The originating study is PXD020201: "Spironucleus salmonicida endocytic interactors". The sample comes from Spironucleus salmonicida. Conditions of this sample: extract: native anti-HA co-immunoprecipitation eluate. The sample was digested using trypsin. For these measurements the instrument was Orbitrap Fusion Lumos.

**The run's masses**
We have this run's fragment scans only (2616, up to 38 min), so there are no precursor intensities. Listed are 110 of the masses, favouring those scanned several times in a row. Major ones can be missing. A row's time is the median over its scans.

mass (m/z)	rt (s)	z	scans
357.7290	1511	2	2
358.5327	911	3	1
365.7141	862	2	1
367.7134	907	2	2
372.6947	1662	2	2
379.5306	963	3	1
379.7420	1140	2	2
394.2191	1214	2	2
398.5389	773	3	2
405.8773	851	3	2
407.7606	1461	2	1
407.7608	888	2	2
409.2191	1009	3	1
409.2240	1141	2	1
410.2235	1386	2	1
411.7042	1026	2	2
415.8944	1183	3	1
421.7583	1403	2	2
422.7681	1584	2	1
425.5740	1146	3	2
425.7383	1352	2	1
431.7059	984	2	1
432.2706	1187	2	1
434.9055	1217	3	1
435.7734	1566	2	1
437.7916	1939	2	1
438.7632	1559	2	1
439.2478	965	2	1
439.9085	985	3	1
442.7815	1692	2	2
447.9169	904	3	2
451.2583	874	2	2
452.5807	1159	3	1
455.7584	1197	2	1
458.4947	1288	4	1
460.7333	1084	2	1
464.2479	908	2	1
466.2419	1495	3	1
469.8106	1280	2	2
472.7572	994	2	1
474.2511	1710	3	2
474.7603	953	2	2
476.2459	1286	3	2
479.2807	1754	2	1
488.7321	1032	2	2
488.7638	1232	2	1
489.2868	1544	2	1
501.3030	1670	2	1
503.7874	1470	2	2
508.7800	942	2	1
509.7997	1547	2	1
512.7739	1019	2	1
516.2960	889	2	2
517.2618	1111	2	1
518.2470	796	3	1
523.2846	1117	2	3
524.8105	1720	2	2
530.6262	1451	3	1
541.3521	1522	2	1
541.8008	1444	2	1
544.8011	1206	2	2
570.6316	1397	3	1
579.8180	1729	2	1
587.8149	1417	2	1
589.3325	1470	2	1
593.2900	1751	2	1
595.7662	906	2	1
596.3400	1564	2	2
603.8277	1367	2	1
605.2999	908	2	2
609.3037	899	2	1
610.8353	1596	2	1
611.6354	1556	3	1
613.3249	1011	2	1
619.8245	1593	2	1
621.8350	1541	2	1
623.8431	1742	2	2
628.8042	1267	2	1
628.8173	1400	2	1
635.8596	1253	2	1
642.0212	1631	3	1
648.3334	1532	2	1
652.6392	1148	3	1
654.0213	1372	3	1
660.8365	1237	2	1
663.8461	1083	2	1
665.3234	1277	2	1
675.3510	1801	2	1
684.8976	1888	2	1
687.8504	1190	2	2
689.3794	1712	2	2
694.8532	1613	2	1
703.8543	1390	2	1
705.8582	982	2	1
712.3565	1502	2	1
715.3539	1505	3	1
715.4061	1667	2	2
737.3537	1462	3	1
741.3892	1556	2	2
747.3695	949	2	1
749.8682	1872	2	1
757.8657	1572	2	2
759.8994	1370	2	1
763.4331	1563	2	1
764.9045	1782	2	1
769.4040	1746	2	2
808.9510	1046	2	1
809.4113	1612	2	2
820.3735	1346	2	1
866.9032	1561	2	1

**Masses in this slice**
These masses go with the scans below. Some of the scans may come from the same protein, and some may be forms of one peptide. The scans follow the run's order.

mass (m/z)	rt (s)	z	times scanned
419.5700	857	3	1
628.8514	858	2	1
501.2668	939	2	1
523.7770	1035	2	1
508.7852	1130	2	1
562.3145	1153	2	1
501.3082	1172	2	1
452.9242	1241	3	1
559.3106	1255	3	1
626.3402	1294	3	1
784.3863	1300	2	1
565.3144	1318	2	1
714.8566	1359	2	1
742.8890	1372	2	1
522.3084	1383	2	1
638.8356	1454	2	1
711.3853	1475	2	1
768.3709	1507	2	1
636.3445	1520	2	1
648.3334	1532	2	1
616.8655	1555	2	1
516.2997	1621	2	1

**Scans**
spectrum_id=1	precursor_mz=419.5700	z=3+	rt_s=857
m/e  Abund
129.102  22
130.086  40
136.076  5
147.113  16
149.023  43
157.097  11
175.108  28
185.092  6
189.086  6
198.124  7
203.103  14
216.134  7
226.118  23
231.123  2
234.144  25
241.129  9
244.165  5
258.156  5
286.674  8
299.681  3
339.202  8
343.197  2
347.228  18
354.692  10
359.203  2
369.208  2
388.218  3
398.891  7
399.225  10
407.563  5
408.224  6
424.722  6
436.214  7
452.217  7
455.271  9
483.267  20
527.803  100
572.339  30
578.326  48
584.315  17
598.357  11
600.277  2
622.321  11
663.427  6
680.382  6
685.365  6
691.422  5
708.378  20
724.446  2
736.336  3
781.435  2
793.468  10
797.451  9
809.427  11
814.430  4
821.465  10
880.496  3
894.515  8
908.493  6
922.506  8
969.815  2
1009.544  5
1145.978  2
Ion assignments: 147.11: y1; 234.14: y2; 347.23: y3; 572.34: y5; 286.67: y5++; 797.45: y7; 399.23: y7++; 527.80: y9++; 578.33: y10++; 203.10: b2; 685.37: b6; 129.10: y1-H2O; 130.09: y1-NH3; 216.13: y2-H2O; 185.09: b2-H2O; 175.11: a2; 198.12: int PQ-CO; 226.12: int PQ; 258.16: int TR; 339.20: int PQL; 359.20: int TTR; 483.27: int TRPQ
Rank 1: TTTRPQPQLSK (99%)
From: RNA binding protein (SS50377_15718, V6LJ84)

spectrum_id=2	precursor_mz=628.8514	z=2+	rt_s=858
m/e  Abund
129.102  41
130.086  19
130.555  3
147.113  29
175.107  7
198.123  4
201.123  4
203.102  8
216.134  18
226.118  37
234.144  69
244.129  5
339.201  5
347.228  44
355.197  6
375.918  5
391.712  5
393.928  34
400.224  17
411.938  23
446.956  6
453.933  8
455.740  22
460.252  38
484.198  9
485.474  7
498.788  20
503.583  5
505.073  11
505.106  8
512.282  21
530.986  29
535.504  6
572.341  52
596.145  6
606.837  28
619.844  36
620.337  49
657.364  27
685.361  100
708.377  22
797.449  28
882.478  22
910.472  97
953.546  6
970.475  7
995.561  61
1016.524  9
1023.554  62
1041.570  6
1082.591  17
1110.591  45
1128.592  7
Same neutral mass as scan 1, at another charge and at about the same time. Shared peaks include that scan's b2, b6, y1, y2, y3, y5 and y7.
Ion assignments: 147.11: y1; 234.14: y2; 347.23: y3; 572.34: y5; 797.45: y7; 953.55: y8; 203.10: b2; 460.25: b4; 685.36: b6; 391.71: b7++; 910.47: b8; 455.74: b8++; 1023.55: b9; 512.28: b9++; 1110.59: b10; 129.10: y1-H2O; 130.09: y1-NH3; 216.13: y2-H2O; 175.11: a2; 657.36: a6; 882.48: a8; 995.56: a9; 1082.59: a10; 619.84: precursor-H2O++; 620.34: precursor-NH3++; 198.12: int PQ-CO; 201.12: int LS; 226.12: int PQ; 339.20: int PQL
Rank 1: TTTRPQPQLSK (99%)
From: RNA binding protein (SS50377_15718, V6LJ84)

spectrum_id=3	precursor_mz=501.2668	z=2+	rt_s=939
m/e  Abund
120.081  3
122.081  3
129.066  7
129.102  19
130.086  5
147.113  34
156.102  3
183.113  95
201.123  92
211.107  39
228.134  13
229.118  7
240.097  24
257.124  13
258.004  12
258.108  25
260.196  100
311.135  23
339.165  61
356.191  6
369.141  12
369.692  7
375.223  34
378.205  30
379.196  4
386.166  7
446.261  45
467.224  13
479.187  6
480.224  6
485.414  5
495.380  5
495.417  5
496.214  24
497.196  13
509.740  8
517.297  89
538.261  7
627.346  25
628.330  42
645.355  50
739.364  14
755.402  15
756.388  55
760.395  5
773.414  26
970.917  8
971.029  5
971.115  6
Ion assignments: 147.11: y1; 260.20: y2; 375.22: y3; 446.26: y4; 517.30: y5; 645.36: y6; 773.41: y7; 229.12: b2; 129.10: y1-H2O; 130.09: y1-NH3; 627.35: y6-H2O; 628.33: y6-NH3; 755.40: y7-H2O; 756.39: y7-NH3; 378.21: y7-H2O++; 211.11: b2-H2O; 339.17: b3-H2O; 467.22: b4-H2O; 538.26: b5-H2O; 201.12: a2; 228.13: int VQ; 257.12: int QQ; 258.11: int AAD; 356.19: int VQQ; 386.17: int QAAD
Rank 1: EVQQAADLK (99%)
From: ClpB protein (SS50377_15700, V6LIM3)

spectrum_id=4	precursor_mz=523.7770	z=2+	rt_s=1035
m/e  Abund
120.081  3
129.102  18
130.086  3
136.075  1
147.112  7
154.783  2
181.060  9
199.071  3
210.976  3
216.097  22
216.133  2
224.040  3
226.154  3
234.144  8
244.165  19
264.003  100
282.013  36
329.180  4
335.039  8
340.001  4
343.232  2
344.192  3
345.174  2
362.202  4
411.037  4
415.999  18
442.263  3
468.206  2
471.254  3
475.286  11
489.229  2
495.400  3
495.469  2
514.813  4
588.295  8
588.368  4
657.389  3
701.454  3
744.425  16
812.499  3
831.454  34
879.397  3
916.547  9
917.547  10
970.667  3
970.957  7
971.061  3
Ion assignments: 147.11: y1; 244.17: y2; 343.23: y3; 657.39: y6; 744.43: y7; 831.45: y8; 216.10: b2; 129.10: y1-H2O; 130.09: y1-NH3; 226.15: y2-H2O; 471.25: y9-H2O++; 199.07: b2-NH3
Rank 1: SQSSSLNVPK (99%)
From: non-specific serine/threonine protein kinase (SS50377_15949, V6LKI0)
Further peaks fit a co-eluting peptide: KSQLIIQSK (2+), giving 216.13: b2; 234.14: y2; 344.19: b3; 362.20: y3; 475.29: y4; 588.37: y5; 701.45: y6; 916.55: y8

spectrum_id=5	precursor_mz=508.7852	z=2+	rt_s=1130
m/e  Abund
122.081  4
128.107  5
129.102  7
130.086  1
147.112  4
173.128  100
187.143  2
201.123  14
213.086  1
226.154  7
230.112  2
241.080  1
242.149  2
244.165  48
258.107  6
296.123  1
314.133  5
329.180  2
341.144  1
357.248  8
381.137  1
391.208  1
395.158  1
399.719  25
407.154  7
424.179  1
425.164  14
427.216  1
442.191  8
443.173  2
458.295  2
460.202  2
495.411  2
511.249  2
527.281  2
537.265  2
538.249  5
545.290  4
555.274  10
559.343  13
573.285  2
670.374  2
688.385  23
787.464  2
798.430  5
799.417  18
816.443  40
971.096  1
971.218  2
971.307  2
Ion assignments: 147.11: y1; 244.17: y2; 357.25: y3; 458.30: y4; 559.34: y5; 688.39: y6; 816.44: y7; 201.12: b2; 329.18: b3; 129.10: y1-H2O; 130.09: y1-NH3; 226.15: y2-H2O; 670.37: y6-H2O; 798.43: y7-H2O; 799.42: y7-NH3; 399.72: y7-H2O++; 173.13: a2; 230.11: int QE-CO; 242.15: int IQ; 258.11: int QE; 460.20: int QETT
Rank 1: SIQETTLPK (99%)
From: RNA binding protein (SS50377_15718, V6LJ84)

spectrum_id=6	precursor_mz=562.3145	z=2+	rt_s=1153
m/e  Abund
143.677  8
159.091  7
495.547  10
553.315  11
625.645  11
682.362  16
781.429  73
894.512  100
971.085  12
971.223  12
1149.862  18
Ion assignments: 553.32: y5; 682.36: y6; 781.43: y7; 894.51: y8
Rank 1: TQIVEGLAHR (90%)
From: ClpB protein (SS50377_15700, V6LIM3)

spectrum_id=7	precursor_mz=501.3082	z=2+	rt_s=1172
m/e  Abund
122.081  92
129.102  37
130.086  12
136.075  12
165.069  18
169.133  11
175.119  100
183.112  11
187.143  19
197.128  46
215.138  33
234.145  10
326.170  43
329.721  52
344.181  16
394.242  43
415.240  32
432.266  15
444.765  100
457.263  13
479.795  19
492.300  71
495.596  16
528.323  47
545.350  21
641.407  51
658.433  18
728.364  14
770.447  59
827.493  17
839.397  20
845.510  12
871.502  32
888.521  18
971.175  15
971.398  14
Ion assignments: 175.12: y1; 432.27: y3; 545.35: y4; 658.43: y5; 329.72: y5++; 394.24: y6++; 888.52: y7; 444.77: y7++; 215.14: b2; 344.18: b3; 457.26: b4; 827.49: b7; 415.24: y3-NH3; 528.32: y4-NH3; 641.41: y5-NH3; 770.45: y6-NH3; 871.50: y7-NH3; 197.13: b2-H2O; 326.17: b3-H2O; 187.14: a2; 492.30: precursor-H2O++
Rank 1: LTEILTRR (99%)
From: ClpB protein (SS50377_15700, V6LIM3)

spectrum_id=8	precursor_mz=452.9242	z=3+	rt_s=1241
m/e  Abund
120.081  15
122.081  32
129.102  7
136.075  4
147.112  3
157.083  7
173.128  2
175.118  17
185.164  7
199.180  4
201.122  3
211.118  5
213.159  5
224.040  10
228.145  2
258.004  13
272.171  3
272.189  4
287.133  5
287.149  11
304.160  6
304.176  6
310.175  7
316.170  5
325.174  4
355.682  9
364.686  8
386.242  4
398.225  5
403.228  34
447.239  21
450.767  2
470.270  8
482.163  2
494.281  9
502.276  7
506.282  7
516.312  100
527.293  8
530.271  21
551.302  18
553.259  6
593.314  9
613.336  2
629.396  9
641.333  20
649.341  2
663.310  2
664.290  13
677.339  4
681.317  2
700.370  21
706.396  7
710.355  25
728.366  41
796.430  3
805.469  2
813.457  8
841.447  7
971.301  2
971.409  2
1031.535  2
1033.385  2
Ion assignments: 175.12: y1; 304.16: y2; 403.23: y3; 516.31: y4; 629.40: y5; 228.15: b2; 470.27: b4; 527.29: b5; 641.33: b6; 728.37: b7; 364.69: b7++; 841.45: b8; 287.13: y2-NH3; 211.12: b2-NH3; 710.36: b7-H2O; 355.68: b7-H2O++; 613.34: a6; 700.37: a7; 813.46: a8; 173.13: int SI-CO; 185.16: int IV-CO; 201.12: int SI; 213.16: int IV
Rank 1: ARLEGNSIIVER (99%)
From: ClpB protein (SS50377_15700, V6LIM3)

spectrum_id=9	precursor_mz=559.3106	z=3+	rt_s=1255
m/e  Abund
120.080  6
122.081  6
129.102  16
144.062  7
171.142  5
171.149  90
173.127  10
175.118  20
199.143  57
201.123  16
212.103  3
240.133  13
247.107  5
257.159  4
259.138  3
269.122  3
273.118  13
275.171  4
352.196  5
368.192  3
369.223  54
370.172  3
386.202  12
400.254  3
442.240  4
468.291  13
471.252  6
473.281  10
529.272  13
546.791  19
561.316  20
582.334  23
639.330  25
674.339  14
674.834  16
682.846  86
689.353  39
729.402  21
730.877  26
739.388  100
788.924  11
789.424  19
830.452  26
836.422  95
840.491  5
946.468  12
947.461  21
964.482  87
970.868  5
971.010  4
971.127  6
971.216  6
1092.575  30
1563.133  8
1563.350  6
Ion assignments: 175.12: y1; 473.28: y4; 689.35: y6; 836.42: y7; 964.48: y8; 1092.58: y9; 546.79: y9++; 639.33: y11++; 682.85: y12++; 739.39: y13++; 788.92: y14++; 199.14: b2; 840.49: b8; 946.47: y8-H2O; 947.46: y8-NH3; 674.34: y12-NH3++; 730.88: y13-NH3++; 171.15: a2; 173.13: int IS-CO; 201.12: int IS; 257.16: int QK; 273.12: int SGQ; 386.20: int ISGQ; 442.24: int GQKQ; 120.08: imm F; 789.42: y14++ isotope
Rank 1: VVISGQKQFESANIR (99%)
From: ClpB protein (SS50377_15700, V6LIM3)
Further peaks fit a co-eluting peptide: GTQTFNVPPR (2+), giving 369.22: y3; 468.29: y4; 582.33: y5; 729.40: y6; 830.45: y7

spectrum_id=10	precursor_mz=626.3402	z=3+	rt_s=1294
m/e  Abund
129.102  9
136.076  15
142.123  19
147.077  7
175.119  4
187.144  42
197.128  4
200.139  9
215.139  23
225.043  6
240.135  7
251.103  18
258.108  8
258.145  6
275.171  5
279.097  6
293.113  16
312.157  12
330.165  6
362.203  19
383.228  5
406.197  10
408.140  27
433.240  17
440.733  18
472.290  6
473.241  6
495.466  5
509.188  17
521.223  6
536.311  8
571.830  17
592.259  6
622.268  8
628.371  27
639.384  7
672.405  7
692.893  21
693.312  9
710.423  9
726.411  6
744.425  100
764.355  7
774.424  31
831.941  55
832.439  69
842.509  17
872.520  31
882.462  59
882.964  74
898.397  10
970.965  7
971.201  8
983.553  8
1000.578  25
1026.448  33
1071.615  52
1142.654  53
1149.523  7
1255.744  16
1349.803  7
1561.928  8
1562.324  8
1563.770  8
Ion assignments: 275.17: y2; 362.20: y3; 433.24: y4; 744.43: y7; 872.52: y8; 1000.58: y9; 1071.62: y10; 536.31: y10++; 1142.65: y11; 571.83: y11++; 1255.74: y12; 628.37: y12++; 692.89: y13++; 774.42: y14++; 831.94: y15++; 882.46: y16++; 215.14: b2; 330.17: b3; 622.27: b5; 129.10: y1-H2O; 258.15: y2-NH3; 726.41: y7-H2O; 983.55: y9-NH3; 197.13: b2-H2O; 312.16: b3-H2O; 187.14: a2; 251.10: int DY-CO; 279.10: int DY; 293.11: int YE; 383.23: int PTIA; 406.20: int YEL; 408.14: int DYE; 509.19: int TDYE; 521.22: int DYEL; 136.08: imm Y; 832.44: y15++ isotope; 882.96: y16++ isotope
Rank 1: ITDYELAAQKPTIASQK (99%)
From: RNA binding protein (SS50377_15718, V6LJ84)

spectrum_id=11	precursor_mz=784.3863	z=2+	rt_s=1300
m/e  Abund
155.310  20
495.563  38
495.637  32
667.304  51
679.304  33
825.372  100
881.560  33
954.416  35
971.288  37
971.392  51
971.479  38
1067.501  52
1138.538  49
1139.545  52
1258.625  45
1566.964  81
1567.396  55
Ion assignments: 667.30: y5; 825.37: y7; 954.42: y8; 1067.50: y9; 1138.54: y10; 1258.63: b12; 1139.55: y10 isotope
Rank 1: STIQALEGTKNDYQ (90%)
From: Kinesin-like protein (SS50377_14082, V6LQW1)

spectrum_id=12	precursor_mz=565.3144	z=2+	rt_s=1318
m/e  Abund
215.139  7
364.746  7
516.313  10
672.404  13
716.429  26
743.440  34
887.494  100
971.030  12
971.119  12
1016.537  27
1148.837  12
Ion assignments: 516.31: y4; 716.43: y6; 887.49: y8; 1016.54: y9; 215.14: a2
Rank 1: LEGNSIIVER (90%)
From: ClpB protein (SS50377_15700, V6LIM3)

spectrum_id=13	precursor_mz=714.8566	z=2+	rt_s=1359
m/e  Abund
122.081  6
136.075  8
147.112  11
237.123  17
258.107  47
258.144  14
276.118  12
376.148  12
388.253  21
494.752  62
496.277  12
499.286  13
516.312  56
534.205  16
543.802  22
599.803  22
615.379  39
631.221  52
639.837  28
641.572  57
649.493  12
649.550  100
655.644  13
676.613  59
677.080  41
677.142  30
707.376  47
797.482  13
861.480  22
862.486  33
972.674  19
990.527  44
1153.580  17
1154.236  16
Ion assignments: 147.11: y1; 388.25: y3; 516.31: y4; 615.38: y5; 861.48: y7; 990.53: y8; 1153.58: y9; 276.12: b3; 258.14: y2-NH3; 499.29: y4-NH3; 797.48: y7-CH4SO; 258.11: b3-H2O; 136.08: imm Y
Rank 1: SSTYEM(ox)VVQLQK (99%)
From: RNA binding protein (SS50377_15718, V6LJ84)

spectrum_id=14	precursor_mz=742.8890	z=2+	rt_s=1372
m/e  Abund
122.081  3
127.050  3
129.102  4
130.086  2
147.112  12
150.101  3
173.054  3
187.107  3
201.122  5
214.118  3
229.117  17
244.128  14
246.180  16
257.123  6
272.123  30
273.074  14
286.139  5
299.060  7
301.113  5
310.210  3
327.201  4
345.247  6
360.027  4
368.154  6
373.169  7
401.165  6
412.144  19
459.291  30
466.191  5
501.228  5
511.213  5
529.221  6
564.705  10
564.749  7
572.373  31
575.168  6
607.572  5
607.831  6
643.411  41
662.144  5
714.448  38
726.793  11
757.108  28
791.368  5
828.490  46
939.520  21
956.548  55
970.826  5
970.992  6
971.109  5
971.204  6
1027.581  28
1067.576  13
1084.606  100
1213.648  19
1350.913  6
Ion assignments: 147.11: y1; 246.18: y2; 345.25: y3; 459.29: y4; 572.37: y5; 643.41: y6; 714.45: y7; 828.49: y8; 956.55: y9; 1027.58: y10; 1084.61: y11; 1213.65: y12; 173.05: b2; 272.12: b3; 401.17: b4; 529.22: b6; 129.10: y1-H2O; 130.09: y1-NH3; 939.52: y9-NH3; 1067.58: y11-NH3; 511.21: b6-H2O; 244.13: a3; 373.17: a4; 501.23: a6; 201.12: int VE-CO; 214.12: int NV; 229.12: int VE; 257.12: int GAQ; 286.14: int VEG; 327.20: int LNV
Rank 1: GDVEGAQNAALNVVK (99%)
From: ClpB protein (SS50377_15700, V6LIM3)

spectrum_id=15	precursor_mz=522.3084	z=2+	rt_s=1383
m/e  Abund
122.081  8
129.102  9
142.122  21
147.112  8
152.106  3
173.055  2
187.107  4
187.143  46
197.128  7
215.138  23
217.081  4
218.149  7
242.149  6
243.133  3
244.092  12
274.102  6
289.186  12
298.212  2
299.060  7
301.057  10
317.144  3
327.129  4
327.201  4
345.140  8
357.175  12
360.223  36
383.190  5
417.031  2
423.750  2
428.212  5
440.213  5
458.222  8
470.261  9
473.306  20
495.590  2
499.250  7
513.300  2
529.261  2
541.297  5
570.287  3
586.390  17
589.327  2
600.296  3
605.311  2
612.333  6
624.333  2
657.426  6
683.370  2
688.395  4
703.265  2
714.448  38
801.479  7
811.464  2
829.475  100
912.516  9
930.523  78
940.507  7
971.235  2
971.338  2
Ion assignments: 147.11: y1; 218.15: y2; 289.19: y3; 360.22: y4; 473.31: y5; 586.39: y6; 657.43: y7; 714.45: y8; 829.48: y9; 930.52: y10; 215.14: b2; 458.22: b5; 129.10: y1-H2O; 811.46: y9-H2O; 912.52: y10-H2O; 197.13: b2-H2O; 440.21: b5-H2O; 187.14: a2; 513.30: precursor-H2O++; 173.06: int DG; 217.08: int TD; 242.15: int GAL; 244.09: int DGA; 274.10: int TDG; 298.21: int ALI; 327.20: int IAAA; 345.14: int TDGA; 357.18: int DGAL
Rank 1: ITDGALIAAAK (99%)
From: ClpB protein (SS50377_15700, V6LIM3)

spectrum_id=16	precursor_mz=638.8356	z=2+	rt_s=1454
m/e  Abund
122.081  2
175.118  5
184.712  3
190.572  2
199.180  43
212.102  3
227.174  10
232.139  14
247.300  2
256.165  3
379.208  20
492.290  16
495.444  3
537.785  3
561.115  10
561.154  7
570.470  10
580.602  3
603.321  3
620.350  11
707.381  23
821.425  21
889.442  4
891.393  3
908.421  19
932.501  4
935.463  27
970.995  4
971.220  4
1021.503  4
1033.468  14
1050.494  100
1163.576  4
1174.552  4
Ion assignments: 175.12: y1; 232.14: y2; 379.21: y3; 492.29: y4; 620.35: y5; 707.38: y6; 821.43: y7; 935.46: y8; 1050.49: y9; 1163.58: y10; 227.17: b2; 603.32: y5-NH3; 1033.47: y9-NH3; 199.18: a2
Rank 1: LIDNNSQIFGR (99%)
From: RNA binding protein (SS50377_15718, V6LJ84)

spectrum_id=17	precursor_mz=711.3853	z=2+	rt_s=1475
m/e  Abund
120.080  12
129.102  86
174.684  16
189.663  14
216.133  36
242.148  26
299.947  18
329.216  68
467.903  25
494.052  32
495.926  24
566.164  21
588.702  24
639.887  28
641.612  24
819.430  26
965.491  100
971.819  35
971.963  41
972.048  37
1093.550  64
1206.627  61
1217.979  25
Ion assignments: 965.49: y9; 1093.55: y10; 1206.63: y11; 216.13: b2; 329.22: b3; 129.10: y1-H2O; 242.15: int IQ; 120.08: imm F
Rank 1: SKIQFVDLAGSEK (90%)
From: Kinesin-like protein (SS50377_14082, V6LQW1)

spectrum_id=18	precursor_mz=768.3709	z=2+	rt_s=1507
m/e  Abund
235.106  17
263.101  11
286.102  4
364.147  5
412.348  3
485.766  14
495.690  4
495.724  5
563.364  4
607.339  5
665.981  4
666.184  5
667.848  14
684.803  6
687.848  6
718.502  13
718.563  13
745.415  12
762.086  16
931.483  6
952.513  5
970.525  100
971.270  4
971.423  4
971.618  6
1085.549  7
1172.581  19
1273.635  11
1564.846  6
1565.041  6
Ion assignments: 745.42: y6; 970.53: y8; 485.77: y8++; 1085.55: y9; 1172.58: y10; 1273.64: y11; 263.10: b2; 364.15: b3; 952.51: y8-H2O; 235.11: a2
Rank 1: DFTSDPQNTELLR (90%)
From: ClpB protein (SS50377_15700, V6LIM3)

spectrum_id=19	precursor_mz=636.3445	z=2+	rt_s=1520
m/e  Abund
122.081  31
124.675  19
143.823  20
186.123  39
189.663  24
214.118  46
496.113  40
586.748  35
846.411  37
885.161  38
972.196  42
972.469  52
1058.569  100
Ion assignments: 846.41: y8; 1058.57: y10; 214.12: b2; 186.12: a2
Rank 1: NVIVDDEGIIGK (60%)
From: Kinesin-like protein (SS50377_14082, V6LQW1), if the peptide is right

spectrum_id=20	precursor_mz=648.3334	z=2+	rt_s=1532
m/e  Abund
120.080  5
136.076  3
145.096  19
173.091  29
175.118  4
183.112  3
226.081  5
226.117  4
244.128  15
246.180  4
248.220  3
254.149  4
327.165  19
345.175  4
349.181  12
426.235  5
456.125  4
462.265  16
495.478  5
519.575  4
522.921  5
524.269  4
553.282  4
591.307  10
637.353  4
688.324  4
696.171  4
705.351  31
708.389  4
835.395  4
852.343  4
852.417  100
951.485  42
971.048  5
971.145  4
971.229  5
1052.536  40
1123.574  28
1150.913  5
Ion assignments: 175.12: y1; 349.18: y3; 462.27: y4; 852.42: y7; 951.49: y8; 1052.54: y9; 1123.57: y10; 173.09: b2; 244.13: b3; 345.18: b4; 591.31: b6; 705.35: b7; 835.40: y7-NH3; 553.28: y10-H2O++; 226.12: b3-H2O; 327.17: b4-H2O; 426.24: b5-H2O; 688.32: b7-NH3; 145.10: a2; 120.08: imm F
Rank 1: TAATVFNEISSR (99%)
From: Kinesin-like protein (SS50377_14082, V6LQW1)

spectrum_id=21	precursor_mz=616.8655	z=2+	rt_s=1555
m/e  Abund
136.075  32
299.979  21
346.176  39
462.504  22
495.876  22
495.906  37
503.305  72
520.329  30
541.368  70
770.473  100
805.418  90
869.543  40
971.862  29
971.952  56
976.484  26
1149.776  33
Ion assignments: 541.37: y5; 770.47: y7; 869.54: y8; 346.18: b3-H2O; 136.08: imm Y
Rank 1: LSYVTQPILAK (90%)
From: Mismatch repair protein (SS50377_12127, V6M382)

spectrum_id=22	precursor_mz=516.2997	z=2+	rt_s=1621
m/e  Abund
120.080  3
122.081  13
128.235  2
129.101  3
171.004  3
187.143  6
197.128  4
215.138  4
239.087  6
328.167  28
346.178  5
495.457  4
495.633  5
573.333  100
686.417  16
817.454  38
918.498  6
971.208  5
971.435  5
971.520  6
Ion assignments: 573.33: y5; 686.42: y6; 817.45: y7; 918.50: y8; 215.14: b2; 346.18: b3; 197.13: b2-H2O; 328.17: b3-H2O; 187.14: a2
Rank 1: ITMIPTISR (99%)
From: non-specific serine/threonine protein kinase (SS50377_15949, V6LKI0)

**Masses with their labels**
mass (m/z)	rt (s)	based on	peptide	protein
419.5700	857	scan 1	TTTRPQPQLSK	RNA binding protein (V6LJ84)
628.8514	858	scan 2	TTTRPQPQLSK	RNA binding protein (V6LJ84)
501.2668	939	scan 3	EVQQAADLK	ClpB protein (V6LIM3)
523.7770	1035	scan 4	SQSSSLNVPK	non-specific serine/threonine protein kinase (V6LKI0)
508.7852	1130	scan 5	SIQETTLPK	RNA binding protein (V6LJ84)
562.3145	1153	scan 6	TQIVEGLAHR	ClpB protein (V6LIM3)
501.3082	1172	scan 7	LTEILTRR	ClpB protein (V6LIM3)
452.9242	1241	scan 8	ARLEGNSIIVER	ClpB protein (V6LIM3)
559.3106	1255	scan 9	VVISGQKQFESANIR	ClpB protein (V6LIM3)
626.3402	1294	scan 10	ITDYELAAQKPTIASQK	RNA binding protein (V6LJ84)
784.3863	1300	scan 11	STIQALEGTKNDYQ	Kinesin-like protein (V6LQW1)
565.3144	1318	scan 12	LEGNSIIVER	ClpB protein (V6LIM3)
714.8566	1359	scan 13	SSTYEM(ox)VVQLQK	RNA binding protein (V6LJ84)
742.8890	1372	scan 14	GDVEGAQNAALNVVK	ClpB protein (V6LIM3)
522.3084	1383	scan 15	ITDGALIAAAK	ClpB protein (V6LIM3)
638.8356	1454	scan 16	LIDNNSQIFGR	RNA binding protein (V6LJ84)
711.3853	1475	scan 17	SKIQFVDLAGSEK	Kinesin-like protein (V6LQW1)
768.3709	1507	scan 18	DFTSDPQNTELLR	ClpB protein (V6LIM3)
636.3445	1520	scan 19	NVIVDDEGIIGK (uncertain)	Kinesin-like protein (V6LQW1), if the peptide is right
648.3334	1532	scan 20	TAATVFNEISSR	Kinesin-like protein (V6LQW1)
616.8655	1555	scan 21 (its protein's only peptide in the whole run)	LSYVTQPILAK	Mismatch repair protein (V6M382) (rests on one peptide)
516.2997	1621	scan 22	ITMIPTISR	non-specific serine/threonine protein kinase (V6LKI0)

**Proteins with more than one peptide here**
- Scans 1, 2, 5, 10, 13 and 16: 5 peptides of RNA binding protein (SS50377_15718, V6LJ84). These scans cover residues 74-90, 138-149, 326-345 and 672-682 of its 714 residues.
- Scans 3, 6, 7, 8, 9, 12, 14, 15 and 18: 9 peptides of ClpB protein (SS50377_15700, V6LIM3). These scans cover residues 186-193, 209-218, 361-371, 430-442, 497-505, 738-752 and 838-864 of its 866 residues.
- Scans 4 and 22: 2 peptides of non-specific serine/threonine protein kinase (SS50377_15949, V6LKI0). These scans cover residues 720-728 and 733-742 of its 853 residues.
- Scans 11, 17 and 20: 3 peptides of Kinesin-like protein (SS50377_14082, V6LQW1). These scans cover residues 183-194, 210-222 and 568-581 of its 581 residues. Scan 19 may belong here too.